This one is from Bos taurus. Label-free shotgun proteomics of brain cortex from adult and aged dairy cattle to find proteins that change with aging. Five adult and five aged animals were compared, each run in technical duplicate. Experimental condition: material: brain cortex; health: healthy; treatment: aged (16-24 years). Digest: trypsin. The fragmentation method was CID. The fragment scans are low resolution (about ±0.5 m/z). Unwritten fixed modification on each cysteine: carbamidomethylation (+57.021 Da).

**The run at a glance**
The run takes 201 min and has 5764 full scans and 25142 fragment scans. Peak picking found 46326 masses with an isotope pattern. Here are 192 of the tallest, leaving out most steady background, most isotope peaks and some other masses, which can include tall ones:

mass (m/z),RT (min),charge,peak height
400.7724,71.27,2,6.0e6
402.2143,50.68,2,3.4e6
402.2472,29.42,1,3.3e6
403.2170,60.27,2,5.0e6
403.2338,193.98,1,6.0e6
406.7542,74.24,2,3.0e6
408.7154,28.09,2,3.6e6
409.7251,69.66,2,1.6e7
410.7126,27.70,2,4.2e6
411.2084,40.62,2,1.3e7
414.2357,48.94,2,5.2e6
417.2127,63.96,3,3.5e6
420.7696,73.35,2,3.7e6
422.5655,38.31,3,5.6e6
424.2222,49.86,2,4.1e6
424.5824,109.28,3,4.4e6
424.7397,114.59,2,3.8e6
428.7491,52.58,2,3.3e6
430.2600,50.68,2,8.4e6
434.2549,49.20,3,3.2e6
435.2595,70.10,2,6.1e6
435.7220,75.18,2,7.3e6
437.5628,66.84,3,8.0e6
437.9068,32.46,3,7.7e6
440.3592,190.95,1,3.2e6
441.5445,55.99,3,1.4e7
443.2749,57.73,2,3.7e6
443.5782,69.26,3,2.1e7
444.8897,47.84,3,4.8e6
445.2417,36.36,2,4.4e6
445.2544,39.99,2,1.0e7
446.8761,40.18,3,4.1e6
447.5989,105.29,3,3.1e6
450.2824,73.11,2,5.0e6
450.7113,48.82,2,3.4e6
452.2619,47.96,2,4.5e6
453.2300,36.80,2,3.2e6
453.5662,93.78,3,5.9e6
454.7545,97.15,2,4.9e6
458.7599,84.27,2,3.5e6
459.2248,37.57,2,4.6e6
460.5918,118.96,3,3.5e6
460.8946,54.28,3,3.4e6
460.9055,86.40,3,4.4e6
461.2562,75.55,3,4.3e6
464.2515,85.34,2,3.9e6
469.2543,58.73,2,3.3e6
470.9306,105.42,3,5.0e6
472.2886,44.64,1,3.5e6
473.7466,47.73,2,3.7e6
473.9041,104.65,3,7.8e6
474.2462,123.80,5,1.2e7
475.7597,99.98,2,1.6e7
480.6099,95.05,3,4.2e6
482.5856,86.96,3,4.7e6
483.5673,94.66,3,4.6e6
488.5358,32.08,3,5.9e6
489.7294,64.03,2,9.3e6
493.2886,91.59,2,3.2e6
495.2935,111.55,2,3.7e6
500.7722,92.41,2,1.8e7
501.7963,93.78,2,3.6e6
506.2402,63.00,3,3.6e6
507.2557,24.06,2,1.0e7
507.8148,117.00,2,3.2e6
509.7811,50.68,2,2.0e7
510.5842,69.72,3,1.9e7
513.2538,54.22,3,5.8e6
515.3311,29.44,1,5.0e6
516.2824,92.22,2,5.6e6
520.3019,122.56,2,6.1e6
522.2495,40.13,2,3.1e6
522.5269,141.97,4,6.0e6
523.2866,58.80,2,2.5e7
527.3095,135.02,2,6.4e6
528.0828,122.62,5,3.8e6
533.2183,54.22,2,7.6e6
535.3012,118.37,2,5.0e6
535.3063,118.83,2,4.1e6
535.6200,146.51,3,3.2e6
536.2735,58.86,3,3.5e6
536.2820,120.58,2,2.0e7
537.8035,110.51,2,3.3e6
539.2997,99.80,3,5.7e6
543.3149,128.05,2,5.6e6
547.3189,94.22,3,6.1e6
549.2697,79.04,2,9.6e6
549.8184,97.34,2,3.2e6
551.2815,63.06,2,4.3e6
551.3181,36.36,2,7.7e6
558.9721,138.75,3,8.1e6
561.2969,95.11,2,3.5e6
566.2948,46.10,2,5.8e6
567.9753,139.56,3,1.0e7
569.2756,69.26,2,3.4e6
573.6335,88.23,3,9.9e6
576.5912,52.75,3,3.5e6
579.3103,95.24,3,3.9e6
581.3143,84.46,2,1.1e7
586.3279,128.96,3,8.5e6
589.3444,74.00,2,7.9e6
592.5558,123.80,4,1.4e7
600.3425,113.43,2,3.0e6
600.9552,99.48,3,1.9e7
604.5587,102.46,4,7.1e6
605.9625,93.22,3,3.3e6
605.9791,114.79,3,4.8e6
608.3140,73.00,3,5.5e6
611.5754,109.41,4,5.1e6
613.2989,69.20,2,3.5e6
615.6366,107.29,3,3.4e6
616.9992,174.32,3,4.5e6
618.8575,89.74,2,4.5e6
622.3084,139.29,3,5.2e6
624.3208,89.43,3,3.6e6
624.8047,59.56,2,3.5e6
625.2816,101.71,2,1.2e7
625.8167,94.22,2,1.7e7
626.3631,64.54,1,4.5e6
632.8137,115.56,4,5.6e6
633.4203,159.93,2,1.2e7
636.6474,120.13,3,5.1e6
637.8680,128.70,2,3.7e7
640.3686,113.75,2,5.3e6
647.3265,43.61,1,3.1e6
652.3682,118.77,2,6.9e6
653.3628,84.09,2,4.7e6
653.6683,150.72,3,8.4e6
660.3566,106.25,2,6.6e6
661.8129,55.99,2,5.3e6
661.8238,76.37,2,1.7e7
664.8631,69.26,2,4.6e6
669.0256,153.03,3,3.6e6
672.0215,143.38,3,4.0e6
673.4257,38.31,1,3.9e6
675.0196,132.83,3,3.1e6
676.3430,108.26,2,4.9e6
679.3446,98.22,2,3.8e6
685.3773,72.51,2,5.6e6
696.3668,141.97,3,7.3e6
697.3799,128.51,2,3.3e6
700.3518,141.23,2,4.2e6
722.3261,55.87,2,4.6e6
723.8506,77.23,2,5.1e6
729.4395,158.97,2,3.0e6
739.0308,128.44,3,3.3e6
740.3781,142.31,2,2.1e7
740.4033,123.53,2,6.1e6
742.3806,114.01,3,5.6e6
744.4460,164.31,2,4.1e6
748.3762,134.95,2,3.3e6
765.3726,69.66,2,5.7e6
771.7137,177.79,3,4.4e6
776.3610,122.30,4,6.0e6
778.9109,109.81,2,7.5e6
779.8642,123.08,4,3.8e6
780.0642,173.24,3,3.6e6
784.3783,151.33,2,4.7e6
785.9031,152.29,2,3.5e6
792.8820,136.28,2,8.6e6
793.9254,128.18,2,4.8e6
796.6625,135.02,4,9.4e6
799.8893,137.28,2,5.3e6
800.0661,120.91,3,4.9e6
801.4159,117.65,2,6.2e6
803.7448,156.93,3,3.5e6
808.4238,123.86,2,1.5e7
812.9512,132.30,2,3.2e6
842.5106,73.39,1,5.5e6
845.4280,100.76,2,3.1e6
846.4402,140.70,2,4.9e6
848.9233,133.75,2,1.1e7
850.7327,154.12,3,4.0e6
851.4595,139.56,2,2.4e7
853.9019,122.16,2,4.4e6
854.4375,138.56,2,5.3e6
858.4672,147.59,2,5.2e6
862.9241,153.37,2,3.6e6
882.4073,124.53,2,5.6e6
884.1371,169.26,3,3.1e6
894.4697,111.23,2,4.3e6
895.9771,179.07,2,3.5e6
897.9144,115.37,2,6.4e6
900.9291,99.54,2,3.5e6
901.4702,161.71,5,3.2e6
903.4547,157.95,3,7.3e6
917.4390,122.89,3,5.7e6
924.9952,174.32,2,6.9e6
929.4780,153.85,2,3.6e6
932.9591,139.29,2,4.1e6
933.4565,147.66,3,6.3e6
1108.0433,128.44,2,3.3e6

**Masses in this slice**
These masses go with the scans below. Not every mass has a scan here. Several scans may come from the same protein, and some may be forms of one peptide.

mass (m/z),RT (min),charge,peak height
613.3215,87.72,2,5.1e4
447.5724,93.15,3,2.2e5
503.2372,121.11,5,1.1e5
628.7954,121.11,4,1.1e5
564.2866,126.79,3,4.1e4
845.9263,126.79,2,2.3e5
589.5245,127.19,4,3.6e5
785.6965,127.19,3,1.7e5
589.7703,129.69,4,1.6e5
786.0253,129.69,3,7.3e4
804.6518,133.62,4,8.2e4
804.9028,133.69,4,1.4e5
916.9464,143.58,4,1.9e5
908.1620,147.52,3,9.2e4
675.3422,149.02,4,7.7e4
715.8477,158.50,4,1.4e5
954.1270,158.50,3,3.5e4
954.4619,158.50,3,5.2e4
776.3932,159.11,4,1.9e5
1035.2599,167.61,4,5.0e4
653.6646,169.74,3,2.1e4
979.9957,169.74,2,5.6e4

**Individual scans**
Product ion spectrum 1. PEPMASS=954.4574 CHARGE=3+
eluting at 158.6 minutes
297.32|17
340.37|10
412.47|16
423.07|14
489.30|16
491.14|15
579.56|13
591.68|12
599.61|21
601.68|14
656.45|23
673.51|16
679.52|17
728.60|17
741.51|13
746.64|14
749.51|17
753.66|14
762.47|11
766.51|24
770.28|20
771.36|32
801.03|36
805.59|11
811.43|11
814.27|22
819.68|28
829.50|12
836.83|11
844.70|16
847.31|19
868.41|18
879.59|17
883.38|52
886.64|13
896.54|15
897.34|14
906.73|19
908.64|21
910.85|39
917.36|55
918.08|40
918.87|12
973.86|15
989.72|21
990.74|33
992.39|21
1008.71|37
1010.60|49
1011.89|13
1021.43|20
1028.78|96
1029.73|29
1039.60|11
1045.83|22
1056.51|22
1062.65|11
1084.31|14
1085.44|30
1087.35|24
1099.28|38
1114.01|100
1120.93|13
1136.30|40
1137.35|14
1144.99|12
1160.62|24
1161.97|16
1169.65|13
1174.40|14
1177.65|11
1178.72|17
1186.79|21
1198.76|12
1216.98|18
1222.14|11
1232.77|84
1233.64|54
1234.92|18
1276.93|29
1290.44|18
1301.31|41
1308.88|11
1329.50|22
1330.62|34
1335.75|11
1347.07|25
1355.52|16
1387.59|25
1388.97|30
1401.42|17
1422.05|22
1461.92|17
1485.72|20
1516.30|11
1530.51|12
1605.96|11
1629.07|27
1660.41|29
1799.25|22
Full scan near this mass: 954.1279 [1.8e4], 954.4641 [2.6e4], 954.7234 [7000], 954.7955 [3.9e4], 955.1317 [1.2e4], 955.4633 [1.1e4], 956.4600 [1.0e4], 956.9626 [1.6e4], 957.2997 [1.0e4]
Top candidate: VDEFVTHSLPFDQIN[Deamidated]EAFDLMHAGK 0.50; else VDEFVTHSLPFDQ[Deamidated]INEAFDLMHAGK 0.25; else VDEFVTHSLPFDQINEAFDLMHAGK via the M+1 peak 0.15
From: Alcohol dehydrogenase class-3 (ADH5, Q3ZC42)
Peak labels, taking the likeliest candidate: 491.14 b4, 656.45 y6, 749.51 b13-H2O^2+, 771.36 y7, 883.38 y23^3+, 917.36 y16^2+, 973.86 y17^2+, 1008.71 y18-H2O^2+, 1010.60 b9-H2O, 1028.78 b9, 1029.73 b9 isotope, 1136.30 y20^2+, 1387.59 b12

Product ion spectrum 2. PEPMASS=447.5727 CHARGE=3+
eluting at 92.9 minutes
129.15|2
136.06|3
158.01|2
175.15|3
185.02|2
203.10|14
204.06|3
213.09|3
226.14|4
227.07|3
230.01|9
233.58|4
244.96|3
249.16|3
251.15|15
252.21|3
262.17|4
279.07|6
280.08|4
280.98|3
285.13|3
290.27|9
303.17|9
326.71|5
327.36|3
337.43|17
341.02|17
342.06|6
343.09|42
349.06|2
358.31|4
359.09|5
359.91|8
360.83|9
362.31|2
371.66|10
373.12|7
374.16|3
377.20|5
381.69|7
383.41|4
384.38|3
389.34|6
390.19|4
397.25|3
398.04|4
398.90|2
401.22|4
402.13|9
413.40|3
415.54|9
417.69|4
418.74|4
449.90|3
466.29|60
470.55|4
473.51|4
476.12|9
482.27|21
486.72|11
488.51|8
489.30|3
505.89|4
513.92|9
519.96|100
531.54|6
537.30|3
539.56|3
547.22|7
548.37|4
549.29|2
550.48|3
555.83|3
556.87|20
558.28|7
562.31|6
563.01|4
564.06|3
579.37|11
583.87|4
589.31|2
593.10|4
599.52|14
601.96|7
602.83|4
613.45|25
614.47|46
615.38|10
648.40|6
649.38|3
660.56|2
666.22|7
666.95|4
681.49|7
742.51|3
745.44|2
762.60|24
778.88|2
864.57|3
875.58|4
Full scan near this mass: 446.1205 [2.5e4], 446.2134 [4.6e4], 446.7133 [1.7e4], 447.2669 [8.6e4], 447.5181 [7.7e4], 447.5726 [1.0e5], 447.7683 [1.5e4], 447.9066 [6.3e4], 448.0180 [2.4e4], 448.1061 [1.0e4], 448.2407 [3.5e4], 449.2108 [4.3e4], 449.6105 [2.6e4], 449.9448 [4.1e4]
Top candidate: KPFPEYLYQR 0.99
From: Dihydropyrimidinase-related protein 1 (CRMP1, A0AAA9TEG5)
Peak labels: 136.06 Y immonium, 175.15 y1, 226.14 b2, 290.27 y4^2+, 303.17 y2, 371.66 y5^2+, 466.29 y3, 519.96 b8^2+, 579.37 y4, 742.51 y5, 875.58 b7

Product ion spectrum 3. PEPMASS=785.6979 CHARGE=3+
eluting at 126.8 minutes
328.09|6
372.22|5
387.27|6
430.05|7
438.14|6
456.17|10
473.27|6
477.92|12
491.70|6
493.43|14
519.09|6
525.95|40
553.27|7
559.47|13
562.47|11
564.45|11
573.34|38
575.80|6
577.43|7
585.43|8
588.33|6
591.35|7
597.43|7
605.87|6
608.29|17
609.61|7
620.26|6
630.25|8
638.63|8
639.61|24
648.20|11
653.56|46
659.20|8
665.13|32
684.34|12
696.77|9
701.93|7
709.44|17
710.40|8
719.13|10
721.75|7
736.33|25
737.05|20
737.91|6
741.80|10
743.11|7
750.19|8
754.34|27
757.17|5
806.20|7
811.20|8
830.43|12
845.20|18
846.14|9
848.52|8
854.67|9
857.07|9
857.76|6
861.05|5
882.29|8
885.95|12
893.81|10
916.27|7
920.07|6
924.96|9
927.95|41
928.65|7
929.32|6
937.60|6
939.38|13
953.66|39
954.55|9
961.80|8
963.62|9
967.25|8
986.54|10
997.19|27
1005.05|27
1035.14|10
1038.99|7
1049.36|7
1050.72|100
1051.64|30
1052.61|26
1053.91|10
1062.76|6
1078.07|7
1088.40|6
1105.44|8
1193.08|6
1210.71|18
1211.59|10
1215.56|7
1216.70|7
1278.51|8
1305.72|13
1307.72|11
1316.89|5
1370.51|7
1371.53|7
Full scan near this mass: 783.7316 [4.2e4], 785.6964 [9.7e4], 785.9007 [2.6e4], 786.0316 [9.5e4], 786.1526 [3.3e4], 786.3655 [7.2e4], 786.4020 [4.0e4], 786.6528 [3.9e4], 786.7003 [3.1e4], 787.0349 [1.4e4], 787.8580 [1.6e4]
Top candidate: FSEHFSIHCCPPFTFLNSK 0.99
From: Myelin-associated oligodendrocyte basic protein (MOBP, Q3ZC17)
Peak labels: 493.43 b8^2+, 525.95 y9^2+, 573.34 b9^2+, 605.87 y10^2+, 608.29 y5, 648.20 b5, 653.56 b10^2+, 665.13 y16^3+, 709.44 y6, 710.40 y6 isotope, 754.34 y12^2+, 811.20 y13^2+, 830.43 b7-H2O, 848.52 b7, 854.67 y14^2+, 927.95 y15^2+, 953.66 y8, 954.55 y8 isotope, 1050.72 y9, 1051.64 y9 isotope, 1210.71 y10, 1211.59 y10 isotope, 1305.72 b10

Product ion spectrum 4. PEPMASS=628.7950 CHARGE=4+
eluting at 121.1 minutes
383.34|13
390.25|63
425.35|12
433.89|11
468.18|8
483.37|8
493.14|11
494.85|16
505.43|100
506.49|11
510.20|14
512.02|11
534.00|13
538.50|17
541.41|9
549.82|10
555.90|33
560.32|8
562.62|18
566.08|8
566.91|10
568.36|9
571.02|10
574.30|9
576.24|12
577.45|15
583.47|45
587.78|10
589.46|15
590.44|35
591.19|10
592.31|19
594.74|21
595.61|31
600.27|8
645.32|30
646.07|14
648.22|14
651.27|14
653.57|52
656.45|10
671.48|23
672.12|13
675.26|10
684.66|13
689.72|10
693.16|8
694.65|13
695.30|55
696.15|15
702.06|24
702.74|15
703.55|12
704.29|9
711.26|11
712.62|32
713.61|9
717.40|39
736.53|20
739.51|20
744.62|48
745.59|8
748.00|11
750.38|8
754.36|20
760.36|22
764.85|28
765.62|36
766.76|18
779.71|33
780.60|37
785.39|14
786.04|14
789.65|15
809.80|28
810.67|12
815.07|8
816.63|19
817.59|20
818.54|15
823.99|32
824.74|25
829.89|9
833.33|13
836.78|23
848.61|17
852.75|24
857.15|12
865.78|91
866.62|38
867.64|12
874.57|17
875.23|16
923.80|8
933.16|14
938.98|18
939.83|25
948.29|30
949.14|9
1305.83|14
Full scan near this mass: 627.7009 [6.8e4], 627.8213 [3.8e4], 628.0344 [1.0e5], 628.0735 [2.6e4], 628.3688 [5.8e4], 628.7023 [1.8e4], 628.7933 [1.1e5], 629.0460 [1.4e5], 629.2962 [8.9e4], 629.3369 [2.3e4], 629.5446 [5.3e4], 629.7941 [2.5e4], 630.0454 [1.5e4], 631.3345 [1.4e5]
Relative to scan 3, the neutral mass is about 157.08 Da heavier. Recurring here: that scan's b10^2+. Shifted by that mass, divided by the ion's charge: scan 3's y5 to 765.62 (y6 here), y10^2+ to 684.66 (y11^2+ here), y12^2+ to 833.33 (y13^2+ here), y14^2+ to 933.16 (y15^2+ here).
Top candidate: FSEHFSIHCCPPFTFLN[Deamidated]SKR 0.98
From: Myelin-associated oligodendrocyte basic protein (MOBP, Q3ZC17)
Peak labels: 390.25 y3, 483.37 b4-H2O, 505.43 y4, 506.49 y4 isotope, 555.90 y13^3+ or y9^2+, 583.47 b14^3+, 653.57 b10^2+, 684.66 y11^2+, 702.06 b11^2+, 717.40 y17^3+ or b6-H2O, 750.38 b12^2+, 765.62 y6, 766.76 y6 isotope, 823.99 b13^2+, 833.33 y13^2+, 848.61 b7 or y7-H2O, 865.78 b14-H2O^2+, 874.57 b14^2+, 933.16 y15^2+, 948.29 b15^2+

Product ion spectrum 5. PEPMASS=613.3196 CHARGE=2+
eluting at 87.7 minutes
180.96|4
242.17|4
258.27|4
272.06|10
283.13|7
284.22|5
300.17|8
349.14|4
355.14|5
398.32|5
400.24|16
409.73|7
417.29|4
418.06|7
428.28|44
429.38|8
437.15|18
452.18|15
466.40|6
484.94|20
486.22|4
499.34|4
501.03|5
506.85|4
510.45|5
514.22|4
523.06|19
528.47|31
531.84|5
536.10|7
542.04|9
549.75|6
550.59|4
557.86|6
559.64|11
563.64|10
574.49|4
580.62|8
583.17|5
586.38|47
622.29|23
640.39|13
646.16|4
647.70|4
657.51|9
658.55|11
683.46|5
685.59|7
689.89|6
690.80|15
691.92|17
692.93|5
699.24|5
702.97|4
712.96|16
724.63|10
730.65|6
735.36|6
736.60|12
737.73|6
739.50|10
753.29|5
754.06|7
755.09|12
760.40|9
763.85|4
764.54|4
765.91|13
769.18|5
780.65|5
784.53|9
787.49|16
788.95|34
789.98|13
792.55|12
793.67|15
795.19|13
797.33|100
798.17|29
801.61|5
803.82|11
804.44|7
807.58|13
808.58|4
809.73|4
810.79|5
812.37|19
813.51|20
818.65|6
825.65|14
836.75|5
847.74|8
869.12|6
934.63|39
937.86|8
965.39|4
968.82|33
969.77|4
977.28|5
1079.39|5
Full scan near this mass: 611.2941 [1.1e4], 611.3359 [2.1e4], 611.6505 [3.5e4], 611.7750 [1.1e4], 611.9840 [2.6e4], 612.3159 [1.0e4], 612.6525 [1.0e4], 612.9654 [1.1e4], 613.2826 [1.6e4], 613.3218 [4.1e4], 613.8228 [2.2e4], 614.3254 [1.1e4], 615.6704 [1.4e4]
Top candidate: EQPWVSVQPR 0.85; else something unlisted 0.15
From: Cytoplasmic dynein 1 heavy chain 1 (DYNC1H1, E1BDX8)
Peak labels: 258.27 b2, 272.06 y2, 355.14 b3, 400.24 y3, 484.94 y8^2+, 499.34 y4, 586.38 y5, 622.29 b5-H2O, 640.39 b5, 685.59 y6, 968.82 y8, 969.77 y8 isotope

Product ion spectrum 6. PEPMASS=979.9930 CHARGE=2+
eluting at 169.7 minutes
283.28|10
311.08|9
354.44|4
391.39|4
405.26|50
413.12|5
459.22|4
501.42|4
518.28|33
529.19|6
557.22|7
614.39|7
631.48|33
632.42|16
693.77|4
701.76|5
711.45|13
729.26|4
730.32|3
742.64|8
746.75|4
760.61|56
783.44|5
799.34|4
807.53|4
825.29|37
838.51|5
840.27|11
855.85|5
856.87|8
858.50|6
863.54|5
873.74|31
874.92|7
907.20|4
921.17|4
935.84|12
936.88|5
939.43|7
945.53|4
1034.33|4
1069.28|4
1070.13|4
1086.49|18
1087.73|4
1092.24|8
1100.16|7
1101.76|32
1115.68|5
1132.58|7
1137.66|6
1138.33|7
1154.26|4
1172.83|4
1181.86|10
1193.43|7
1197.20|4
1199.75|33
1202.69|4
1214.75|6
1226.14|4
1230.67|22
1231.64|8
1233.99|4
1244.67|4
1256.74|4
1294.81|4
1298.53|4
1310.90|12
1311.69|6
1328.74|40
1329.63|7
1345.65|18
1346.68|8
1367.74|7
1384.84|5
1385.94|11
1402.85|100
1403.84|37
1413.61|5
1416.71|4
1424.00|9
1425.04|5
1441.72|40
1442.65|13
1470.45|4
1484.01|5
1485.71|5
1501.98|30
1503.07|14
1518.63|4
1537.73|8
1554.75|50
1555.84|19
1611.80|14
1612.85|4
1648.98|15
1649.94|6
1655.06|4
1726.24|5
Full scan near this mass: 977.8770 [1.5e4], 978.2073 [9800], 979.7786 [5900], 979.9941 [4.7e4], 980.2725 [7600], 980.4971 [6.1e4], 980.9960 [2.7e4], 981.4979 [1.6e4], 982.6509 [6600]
Top candidate: FYFVGDEDLLEIIGNSK 0.99
From: Cytoplasmic dynein 1 heavy chain 1 (DYNC1H1, E1BDX8)
Peak labels: 283.28 a2, 311.08 b2, 405.26 y4, 501.42 y5-NH3, 518.28 y5, 631.48 y6, 632.42 y6 isotope, 711.45 b6-H2O, 742.64 y14-H2O^2+ or y7-H2O, 760.61 y7, 825.29 y15^2+, 840.27 b7-H2O, 858.50 b7, 873.74 y8, 874.92 y8 isotope, 945.53 a8, 1086.49 b9, 1101.76 y10, 1199.75 b10, 1230.67 y11, 1231.64 y11 isotope, 1328.74 b11, 1329.63 b11 isotope, 1345.65 y12, 1346.68 y12 isotope, 1384.84 y13-H2O, 1402.85 y13, 1403.84 y13 isotope, 1441.72 b12, 1442.65 b12 isotope, 1501.98 y14, 1503.07 y14 isotope, 1554.75 b13, 1555.84 b13 isotope, 1611.80 b14, 1612.85 b14 isotope, 1648.98 y15, 1649.94 y15 isotope

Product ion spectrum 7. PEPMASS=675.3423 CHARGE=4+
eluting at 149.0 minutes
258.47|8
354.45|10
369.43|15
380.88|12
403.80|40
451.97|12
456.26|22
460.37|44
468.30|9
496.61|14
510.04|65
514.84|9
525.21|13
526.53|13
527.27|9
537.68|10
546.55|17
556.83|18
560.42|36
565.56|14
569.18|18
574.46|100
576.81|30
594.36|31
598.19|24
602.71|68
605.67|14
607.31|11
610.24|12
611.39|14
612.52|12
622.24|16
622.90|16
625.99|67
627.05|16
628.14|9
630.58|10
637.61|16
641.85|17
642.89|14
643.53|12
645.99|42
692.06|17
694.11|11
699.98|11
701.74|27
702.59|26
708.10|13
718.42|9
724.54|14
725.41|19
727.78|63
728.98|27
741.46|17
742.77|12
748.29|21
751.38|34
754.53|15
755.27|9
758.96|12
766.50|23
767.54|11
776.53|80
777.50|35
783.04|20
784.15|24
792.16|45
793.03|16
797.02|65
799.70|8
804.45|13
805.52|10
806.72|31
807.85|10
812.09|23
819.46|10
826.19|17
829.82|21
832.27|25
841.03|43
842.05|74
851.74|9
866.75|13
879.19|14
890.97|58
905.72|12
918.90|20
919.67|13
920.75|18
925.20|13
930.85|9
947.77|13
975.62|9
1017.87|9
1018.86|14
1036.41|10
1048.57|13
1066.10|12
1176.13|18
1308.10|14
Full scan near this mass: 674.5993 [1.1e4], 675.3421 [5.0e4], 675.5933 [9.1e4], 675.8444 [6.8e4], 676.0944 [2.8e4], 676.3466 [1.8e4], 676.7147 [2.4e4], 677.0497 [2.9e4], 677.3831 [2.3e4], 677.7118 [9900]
Top candidate: VIHDHFGIVEGLMTTVHAITAT[Phospho]QK 0.80; else VIHDHFGIVEGLMTTVHAIT[Phospho]ATQK 0.15
From: Glyceraldehyde-3-phosphate dehydrogenase (GAPDH, P10096)
Peak labels, taking the likeliest candidate: 403.80 b7^2+, 456.26 y3, 460.37 b8^2+, 510.04 b9^2+, 527.27 y4, 574.46 b10^2+, 576.81 y11-H3PO4^2+, 594.36 y16^3+, 602.71 b11^2+, 610.24 y5-H2O, 741.46 y6, 776.53 y14^2+, 792.16 y15-H3PO4^2+, 826.19 b15^2+, 841.03 y15^2+, 975.62 y18^2+, 1048.57 y9

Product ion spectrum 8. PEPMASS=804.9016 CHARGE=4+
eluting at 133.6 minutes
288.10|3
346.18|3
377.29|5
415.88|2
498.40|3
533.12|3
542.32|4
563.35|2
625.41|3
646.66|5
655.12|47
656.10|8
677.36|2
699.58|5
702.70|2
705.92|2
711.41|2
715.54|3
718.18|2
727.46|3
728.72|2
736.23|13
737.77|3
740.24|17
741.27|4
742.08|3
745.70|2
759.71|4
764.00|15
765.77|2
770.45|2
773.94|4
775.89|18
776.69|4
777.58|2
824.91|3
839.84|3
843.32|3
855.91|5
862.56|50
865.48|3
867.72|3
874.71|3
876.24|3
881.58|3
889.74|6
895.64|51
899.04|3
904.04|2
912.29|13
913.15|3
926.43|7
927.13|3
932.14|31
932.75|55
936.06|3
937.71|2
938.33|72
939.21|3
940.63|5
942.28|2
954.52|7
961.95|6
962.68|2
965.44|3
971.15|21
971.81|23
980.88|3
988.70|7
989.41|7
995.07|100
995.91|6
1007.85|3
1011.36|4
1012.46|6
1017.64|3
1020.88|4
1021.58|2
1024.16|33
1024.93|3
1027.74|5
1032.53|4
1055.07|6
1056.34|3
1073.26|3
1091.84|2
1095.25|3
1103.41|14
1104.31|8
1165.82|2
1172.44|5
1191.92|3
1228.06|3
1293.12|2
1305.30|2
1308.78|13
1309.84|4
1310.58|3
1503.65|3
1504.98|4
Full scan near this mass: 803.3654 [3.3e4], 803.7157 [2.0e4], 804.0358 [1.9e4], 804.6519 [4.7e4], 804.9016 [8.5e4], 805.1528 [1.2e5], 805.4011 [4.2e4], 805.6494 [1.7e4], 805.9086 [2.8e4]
Top candidate: FSAVQVLEHPWVNDDGLPEN[Deamidated]EHQLSVAGK 0.65; else FSAVQVLEHPWVNDDGLPENEHQ[Deamidated]LSVAGK 0.10; else FSAVQVLEHPWVN[Deamidated]DDGLPENEHQLSVAGK 0.10
From: non-specific serine/threonine protein kinase (DCLK1, A0ABI0NV47)
Peak labels, taking the likeliest candidate: 727.46 b7-H2O, 736.23 y20^3+, 740.24 y14^2+, 775.89 y21-H2O^3+, 862.56 y23^3+, 895.64 y24^3+, 912.29 y17^2+, 938.33 y25^3+, 961.95 y18^2+, 971.15 y26^3+, 995.07 y27^3+, 1024.16 y28^3+ or b28^3+, 1055.07 y19^2+, 1103.41 y20^2+, 1293.12 y23^2+

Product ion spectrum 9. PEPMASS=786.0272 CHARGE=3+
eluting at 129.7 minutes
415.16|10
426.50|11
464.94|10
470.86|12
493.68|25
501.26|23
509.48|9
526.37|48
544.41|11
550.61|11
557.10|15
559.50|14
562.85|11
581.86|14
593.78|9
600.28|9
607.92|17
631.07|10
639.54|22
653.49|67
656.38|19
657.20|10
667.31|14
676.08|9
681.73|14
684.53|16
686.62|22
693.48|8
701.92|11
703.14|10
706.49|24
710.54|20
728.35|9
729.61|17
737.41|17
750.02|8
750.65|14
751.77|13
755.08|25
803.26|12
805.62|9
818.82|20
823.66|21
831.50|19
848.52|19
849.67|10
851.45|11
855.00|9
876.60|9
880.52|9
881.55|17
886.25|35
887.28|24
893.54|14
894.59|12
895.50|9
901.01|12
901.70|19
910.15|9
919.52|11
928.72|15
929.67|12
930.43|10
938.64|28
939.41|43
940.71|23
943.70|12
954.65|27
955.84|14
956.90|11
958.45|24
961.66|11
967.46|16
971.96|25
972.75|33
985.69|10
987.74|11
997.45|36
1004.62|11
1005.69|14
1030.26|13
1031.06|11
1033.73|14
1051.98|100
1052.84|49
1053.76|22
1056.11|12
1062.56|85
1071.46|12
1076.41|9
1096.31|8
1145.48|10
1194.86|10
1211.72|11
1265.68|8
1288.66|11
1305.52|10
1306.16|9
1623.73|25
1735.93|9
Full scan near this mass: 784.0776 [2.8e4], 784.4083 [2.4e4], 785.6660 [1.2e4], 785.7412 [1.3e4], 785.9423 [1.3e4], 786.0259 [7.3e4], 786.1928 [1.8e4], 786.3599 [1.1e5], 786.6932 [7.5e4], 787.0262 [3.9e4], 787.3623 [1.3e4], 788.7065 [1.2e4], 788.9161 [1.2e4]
Against scan 3, the neutral mass is about 0.99 Da heavier. The peaks in common include scan 3's b7, b10, b10^2+, y9^2+ and y14^2+.
Top candidate: FSEHFSIHCCPPFTFLN[Deamidated]SK 0.90
From: Myelin-associated oligodendrocyte basic protein (MOBP, Q3ZC17)
Peak labels: 501.26 b4, 526.37 y9^2+, 653.49 b10^2+, 686.62 y11^2+, 701.92 b11^2+, 710.54 y6, 750.65 b12^2+, 755.08 y12^2+, 848.52 b7, 849.67 b7 isotope, 855.00 y14^2+, 928.72 y15^2+, 954.65 y8, 955.84 y8 isotope, 985.69 b8, 997.45 y16^2+, 1004.62 b16^2+, 1145.48 b9, 1211.72 y10, 1305.52 b10

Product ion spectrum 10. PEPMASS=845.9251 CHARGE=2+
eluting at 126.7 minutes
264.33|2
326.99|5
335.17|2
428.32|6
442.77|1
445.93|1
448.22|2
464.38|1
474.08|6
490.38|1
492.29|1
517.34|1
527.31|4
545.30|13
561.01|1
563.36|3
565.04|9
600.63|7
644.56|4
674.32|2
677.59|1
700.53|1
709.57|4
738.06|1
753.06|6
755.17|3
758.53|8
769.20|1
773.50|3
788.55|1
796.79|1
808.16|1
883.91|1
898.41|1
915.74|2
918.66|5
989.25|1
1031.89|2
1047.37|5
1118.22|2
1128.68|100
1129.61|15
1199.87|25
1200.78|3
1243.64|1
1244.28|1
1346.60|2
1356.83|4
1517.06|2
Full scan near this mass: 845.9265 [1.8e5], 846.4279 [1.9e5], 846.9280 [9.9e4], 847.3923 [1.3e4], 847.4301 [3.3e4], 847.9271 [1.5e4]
Top candidate: SVSAFAPLCNPVLCR 0.99
From: S-formylglutathione hydrolase (ESD, Q08E20)
Peak labels: 448.22 y3, 545.30 b6-H2O, 563.36 b6, 565.04 y9^2+, 600.63 y10^2+, 644.56 y5, 709.57 y12^2+, 753.06 y13^2+, 758.53 y6, 773.50 b8, 918.66 y7, 1047.37 b10, 1128.68 y9, 1129.61 y9 isotope, 1199.87 y10, 1200.78 y10 isotope, 1356.83 b13

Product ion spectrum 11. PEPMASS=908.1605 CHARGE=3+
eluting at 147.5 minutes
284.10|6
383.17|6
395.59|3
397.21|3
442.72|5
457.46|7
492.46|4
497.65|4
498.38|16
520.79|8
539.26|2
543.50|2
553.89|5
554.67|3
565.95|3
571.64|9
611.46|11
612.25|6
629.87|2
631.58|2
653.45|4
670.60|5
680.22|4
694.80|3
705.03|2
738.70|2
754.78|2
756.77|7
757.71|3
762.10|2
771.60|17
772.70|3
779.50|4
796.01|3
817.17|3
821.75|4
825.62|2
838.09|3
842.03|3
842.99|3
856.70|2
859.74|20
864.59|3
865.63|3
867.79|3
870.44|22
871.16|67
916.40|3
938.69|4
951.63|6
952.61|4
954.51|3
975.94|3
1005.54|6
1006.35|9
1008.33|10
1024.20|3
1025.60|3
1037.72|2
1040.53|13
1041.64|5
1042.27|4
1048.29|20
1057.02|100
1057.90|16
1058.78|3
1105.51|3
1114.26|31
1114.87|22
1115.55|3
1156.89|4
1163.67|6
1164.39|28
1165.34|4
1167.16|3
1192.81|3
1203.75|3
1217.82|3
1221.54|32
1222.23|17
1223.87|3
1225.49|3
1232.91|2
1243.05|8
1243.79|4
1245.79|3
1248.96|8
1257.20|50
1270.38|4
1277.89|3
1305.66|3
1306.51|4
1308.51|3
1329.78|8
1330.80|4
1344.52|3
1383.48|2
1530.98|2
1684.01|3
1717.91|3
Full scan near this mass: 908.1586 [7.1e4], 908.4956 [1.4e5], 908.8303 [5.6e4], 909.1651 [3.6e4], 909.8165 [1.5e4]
Top candidate: IPADVDPLAITSSLSSDGVLTVNGPRK 0.99
From: Alpha-crystallin B chain (CRYAB, P02510)
Peak labels: 397.21 b4, 457.46 y4, 571.64 y5, 611.46 b6, 670.60 y6, 771.60 y7, 772.70 y7 isotope, 821.75 b8, 859.74 y17^2+, 870.44 b18^2+, 951.63 y19^2+, 1008.33 y20^2+, 1040.53 y10, 1041.64 y10 isotope, 1057.02 y21^2+, 1114.26 y22^2+, 1221.54 y24^2+, 1329.78 y13, 1330.80 y13 isotope, 1717.91 y17

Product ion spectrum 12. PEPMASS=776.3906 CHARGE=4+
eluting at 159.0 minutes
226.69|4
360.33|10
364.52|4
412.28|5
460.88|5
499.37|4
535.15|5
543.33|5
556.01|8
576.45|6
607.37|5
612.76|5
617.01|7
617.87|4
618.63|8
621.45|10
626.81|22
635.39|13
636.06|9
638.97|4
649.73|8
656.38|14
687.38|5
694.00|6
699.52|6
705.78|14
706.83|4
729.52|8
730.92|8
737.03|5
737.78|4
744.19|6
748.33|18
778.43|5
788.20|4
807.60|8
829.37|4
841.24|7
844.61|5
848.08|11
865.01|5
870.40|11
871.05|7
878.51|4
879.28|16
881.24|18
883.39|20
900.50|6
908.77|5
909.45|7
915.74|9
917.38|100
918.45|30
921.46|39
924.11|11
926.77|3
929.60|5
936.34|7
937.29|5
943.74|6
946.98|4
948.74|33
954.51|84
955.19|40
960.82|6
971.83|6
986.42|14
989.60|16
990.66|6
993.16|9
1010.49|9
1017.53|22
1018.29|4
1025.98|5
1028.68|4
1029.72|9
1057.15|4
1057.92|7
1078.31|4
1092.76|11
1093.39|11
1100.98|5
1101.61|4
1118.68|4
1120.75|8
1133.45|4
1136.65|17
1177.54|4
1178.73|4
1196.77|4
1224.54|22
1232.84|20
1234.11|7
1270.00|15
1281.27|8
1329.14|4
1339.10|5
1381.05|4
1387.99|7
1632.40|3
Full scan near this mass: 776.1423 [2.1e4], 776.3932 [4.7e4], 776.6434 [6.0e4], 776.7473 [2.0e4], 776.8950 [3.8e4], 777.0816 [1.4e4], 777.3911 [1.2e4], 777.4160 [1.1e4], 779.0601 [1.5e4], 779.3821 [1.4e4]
Top candidate: IKVDEFVTHSLPFDQ[Deamidated]INEAFDLMHAGK 0.80; else IKVDEFVTHSLPFDQIN[Deamidated]EAFDLMHAGK 0.10
From: Alcohol dehydrogenase class-3 (ADH5, Q3ZC42)
Peak labels, taking the likeliest candidate: 412.28 y4, 543.33 y5, 635.39 b11^2+, 656.38 y6, 705.78 b18^3+, 883.39 y23^3+, 900.50 y8-H2O, 915.74 y24-H2O^3+ or b8-NH3, 917.38 y16^2+, 921.46 y24^3+, 936.34 b16^2+, 948.74 y25-H2O^3+, 954.51 y25^3+, 986.42 b26^3+, 989.60 y9, 990.66 y9 isotope, 993.16 b17^2+, 1017.53 y18^2+, 1057.92 b18^2+, 1093.39 b19^2+, 1101.61 y10-NH3, 1118.68 y10, 1136.65 y20^2+, 1224.54 b21^2+, 1232.84 y11, 1270.00 b11

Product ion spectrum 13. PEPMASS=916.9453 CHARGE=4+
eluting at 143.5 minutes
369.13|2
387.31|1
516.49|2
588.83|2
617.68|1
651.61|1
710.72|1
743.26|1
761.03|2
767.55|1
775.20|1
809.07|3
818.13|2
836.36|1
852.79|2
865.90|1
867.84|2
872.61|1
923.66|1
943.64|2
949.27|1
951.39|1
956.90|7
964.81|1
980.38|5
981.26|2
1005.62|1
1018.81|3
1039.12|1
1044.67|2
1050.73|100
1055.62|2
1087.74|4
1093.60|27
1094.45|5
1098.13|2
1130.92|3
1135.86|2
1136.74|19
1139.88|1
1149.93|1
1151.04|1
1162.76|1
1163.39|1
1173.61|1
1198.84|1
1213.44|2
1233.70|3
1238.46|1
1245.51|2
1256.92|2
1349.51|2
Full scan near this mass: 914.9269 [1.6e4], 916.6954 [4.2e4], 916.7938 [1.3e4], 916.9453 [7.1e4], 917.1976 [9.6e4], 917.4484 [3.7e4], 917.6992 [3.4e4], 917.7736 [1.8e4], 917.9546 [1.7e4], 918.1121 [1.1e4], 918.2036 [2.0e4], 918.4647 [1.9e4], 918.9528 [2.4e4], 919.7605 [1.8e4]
Top candidate: AGEEEPLAVAWSTHGPADLVLTSVGPQHAGTYSCR via the M+1 peak 0.80; else something unlisted 0.20
From: Alpha-1B-glycoprotein (A1BG, Q2KJF1), if the peptide is right
Peak labels: 809.07 y23^3+, 980.38 y28^3+, 1093.60 y21^2+ or y31^3+, 1233.70 y11

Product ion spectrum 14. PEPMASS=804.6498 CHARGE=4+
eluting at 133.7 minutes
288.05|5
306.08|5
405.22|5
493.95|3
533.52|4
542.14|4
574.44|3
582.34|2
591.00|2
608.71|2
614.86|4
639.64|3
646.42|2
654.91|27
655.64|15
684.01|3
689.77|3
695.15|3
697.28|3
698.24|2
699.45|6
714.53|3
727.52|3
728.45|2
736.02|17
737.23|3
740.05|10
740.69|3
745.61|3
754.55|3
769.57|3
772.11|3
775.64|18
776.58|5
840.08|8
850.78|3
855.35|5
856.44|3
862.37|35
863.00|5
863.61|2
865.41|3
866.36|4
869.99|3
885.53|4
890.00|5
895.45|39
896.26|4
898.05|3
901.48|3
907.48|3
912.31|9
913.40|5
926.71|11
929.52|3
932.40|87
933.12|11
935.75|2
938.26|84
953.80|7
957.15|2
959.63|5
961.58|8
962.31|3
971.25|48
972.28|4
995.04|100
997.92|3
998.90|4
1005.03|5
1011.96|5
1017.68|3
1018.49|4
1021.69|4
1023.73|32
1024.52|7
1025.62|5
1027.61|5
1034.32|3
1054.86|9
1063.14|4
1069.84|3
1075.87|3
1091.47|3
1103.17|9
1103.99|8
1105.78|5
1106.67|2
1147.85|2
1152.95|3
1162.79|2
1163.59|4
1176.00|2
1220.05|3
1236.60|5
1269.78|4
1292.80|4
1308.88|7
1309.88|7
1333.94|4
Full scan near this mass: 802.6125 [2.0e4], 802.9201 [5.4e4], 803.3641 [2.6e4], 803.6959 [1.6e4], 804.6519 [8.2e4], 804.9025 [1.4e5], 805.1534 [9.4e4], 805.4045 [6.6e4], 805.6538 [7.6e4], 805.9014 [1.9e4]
Top candidate: FSAVQVLEHPWVNDDGLPENEHQLSVAGK 0.99
From: non-specific serine/threonine protein kinase (DCLK1, A0ABI0NV47)
Peak labels: 306.08 b3, 405.22 b4, 574.44 y6, 654.91 y12^2+, 736.02 y20^3+, 740.05 y14^2+, 775.64 y21-H2O^3+, 862.37 y23^3+, 895.45 y24^3+, 912.31 y17^2+, 938.26 y25^3+, 971.25 y26^3+, 1023.73 y28^3+, 1054.86 y19^2+, 1103.17 y20^2+

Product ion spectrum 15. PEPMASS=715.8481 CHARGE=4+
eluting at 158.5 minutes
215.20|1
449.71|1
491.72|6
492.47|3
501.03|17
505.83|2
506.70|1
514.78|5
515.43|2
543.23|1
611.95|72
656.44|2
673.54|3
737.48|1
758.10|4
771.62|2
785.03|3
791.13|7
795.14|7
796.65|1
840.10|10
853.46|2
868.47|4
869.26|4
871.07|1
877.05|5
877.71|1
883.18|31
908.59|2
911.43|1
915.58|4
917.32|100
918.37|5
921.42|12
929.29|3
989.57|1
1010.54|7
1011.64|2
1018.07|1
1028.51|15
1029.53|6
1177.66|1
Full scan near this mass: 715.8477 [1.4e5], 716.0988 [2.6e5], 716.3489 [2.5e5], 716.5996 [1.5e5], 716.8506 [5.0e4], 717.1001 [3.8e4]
Top candidate: VDEFVTHSLPFDQINEAFDLMHAGK 0.99
From: Alcohol dehydrogenase class-3 (ADH5, Q3ZC42)
Peak labels: 514.78 b9^2+, 611.95 y16^3+, 673.54 y12^2+, 795.14 y14^2+, 840.10 y22^3+, 868.47 y15^2+, 883.18 y23^3+, 917.32 y16^2+, 921.42 y24^3+, 1010.54 b9-H2O, 1011.64 b9-H2O isotope, 1028.51 b9, 1029.53 b9 isotope

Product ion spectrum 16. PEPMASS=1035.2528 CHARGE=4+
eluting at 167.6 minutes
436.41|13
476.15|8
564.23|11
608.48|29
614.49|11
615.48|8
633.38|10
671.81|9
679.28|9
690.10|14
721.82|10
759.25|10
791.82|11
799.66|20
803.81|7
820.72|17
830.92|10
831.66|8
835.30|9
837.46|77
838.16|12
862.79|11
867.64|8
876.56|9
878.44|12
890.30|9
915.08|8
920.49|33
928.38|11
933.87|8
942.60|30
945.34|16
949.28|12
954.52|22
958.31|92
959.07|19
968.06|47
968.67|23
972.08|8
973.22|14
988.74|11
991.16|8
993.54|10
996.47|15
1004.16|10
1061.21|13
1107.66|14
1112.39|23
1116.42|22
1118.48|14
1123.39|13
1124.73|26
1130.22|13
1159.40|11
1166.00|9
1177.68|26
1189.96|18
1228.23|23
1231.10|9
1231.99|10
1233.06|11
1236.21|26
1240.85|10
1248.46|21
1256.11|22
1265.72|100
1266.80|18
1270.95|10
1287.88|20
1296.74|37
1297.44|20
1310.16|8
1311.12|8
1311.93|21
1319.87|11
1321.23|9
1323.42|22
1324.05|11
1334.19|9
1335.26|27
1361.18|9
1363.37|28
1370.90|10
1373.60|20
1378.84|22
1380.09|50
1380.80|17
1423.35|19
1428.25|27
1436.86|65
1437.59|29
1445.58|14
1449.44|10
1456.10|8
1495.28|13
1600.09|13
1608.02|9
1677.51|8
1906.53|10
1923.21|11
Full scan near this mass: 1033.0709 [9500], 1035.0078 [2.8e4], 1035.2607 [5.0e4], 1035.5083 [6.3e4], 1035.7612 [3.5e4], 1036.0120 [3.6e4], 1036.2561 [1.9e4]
Top candidate: SYPGPQ[Deamidated]LDILIDQGKEDEFLSDGQLLPDNFIAACTEK 0.45; else SYPGPQLDILIDQGKEDEFLSDGQLLPDNFIAACTEK via the M+1 peak 0.20; else SYPGPQLDILIDQ[Deamidated]GKEDEFLSDGQLLPDNFIAACTEK 0.10; else something unlisted 0.25
From: S-formylglutathione hydrolase (ESD, Q08E20), if the peptide is right
Peak labels, taking the likeliest candidate: 608.48 y5, 679.28 y6, 690.10 y12^2+, 954.52 b9-H2O, 1231.99 b22^2+, 1265.72 y11, 1266.80 y11 isotope, 1296.74 y35^3+ or b12-NH3, 1378.84 y12, 1380.80 b25^2+, 1436.86 b26^2+, 1923.21 b35-H2O^2+

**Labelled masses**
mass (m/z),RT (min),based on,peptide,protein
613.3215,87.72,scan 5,EQPWVSVQPR,DYNC1H1
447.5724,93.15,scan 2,KPFPEYLYQR,CRMP1
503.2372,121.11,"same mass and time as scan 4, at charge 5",FSEHFSIHCCPPFTFLN[Deamidated]SKR,MOBP
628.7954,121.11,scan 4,FSEHFSIHCCPPFTFLN[Deamidated]SKR,MOBP
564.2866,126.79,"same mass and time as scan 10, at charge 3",SVSAFAPLCNPVLCR,ESD
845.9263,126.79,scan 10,SVSAFAPLCNPVLCR,ESD
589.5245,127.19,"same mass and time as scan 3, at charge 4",FSEHFSIHCCPPFTFLNSK,MOBP
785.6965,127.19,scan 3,FSEHFSIHCCPPFTFLNSK,MOBP
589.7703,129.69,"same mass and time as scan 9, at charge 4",FSEHFSIHCCPPFTFLN[Deamidated]SK,MOBP
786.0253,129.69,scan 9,FSEHFSIHCCPPFTFLN[Deamidated]SK,MOBP
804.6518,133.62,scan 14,FSAVQVLEHPWVNDDGLPENEHQLSVAGK,DCLK1
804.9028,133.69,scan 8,FSAVQVLEHPWVNDDGLPEN[Deamidated]EHQLSVAGK (site uncertain),DCLK1
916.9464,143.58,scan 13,AGEEEPLAVAWSTHGPADLVLTSVGPQHAGTYSCR via the M+1 peak (uncertain),"A1BG, if the peptide is right"
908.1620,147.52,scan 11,IPADVDPLAITSSLSSDGVLTVNGPRK,CRYAB
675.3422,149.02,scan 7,VIHDHFGIVEGLMTTVHAITAT[Phospho]QK (site uncertain),GAPDH
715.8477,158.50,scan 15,VDEFVTHSLPFDQINEAFDLMHAGK,ADH5
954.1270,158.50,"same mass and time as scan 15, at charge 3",VDEFVTHSLPFDQINEAFDLMHAGK,ADH5
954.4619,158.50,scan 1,VDEFVTHSLPFDQIN[Deamidated]EAFDLMHAGK (modification uncertain),ADH5
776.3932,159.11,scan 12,IKVDEFVTHSLPFDQ[Deamidated]INEAFDLMHAGK (site uncertain),ADH5
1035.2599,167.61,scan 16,SYPGPQ[Deamidated]LDILIDQGKEDEFLSDGQLLPDNFIAACTEK (only a guess),"ESD, if the peptide is right"
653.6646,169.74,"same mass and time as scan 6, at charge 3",FYFVGDEDLLEIIGNSK,DYNC1H1
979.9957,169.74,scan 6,FYFVGDEDLLEIIGNSK,DYNC1H1

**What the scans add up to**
- Scans 1, 12 and 15: 2 peptides of Alcohol dehydrogenase class-3 (ADH5, Q3ZC42). These scans cover residues 340-366 of its 374 residues.
- Scans 3, 4 and 9: 2 peptides of Myelin-associated oligodendrocyte basic protein (MOBP, Q3ZC17). These scans cover residues 18-37 of its 81 residues.
- Scans 5 and 6: 2 peptides of Cytoplasmic dynein 1 heavy chain 1 (DYNC1H1, E1BDX8). These scans cover residues 1373-1382 and 1654-1670 of its 4671 residues.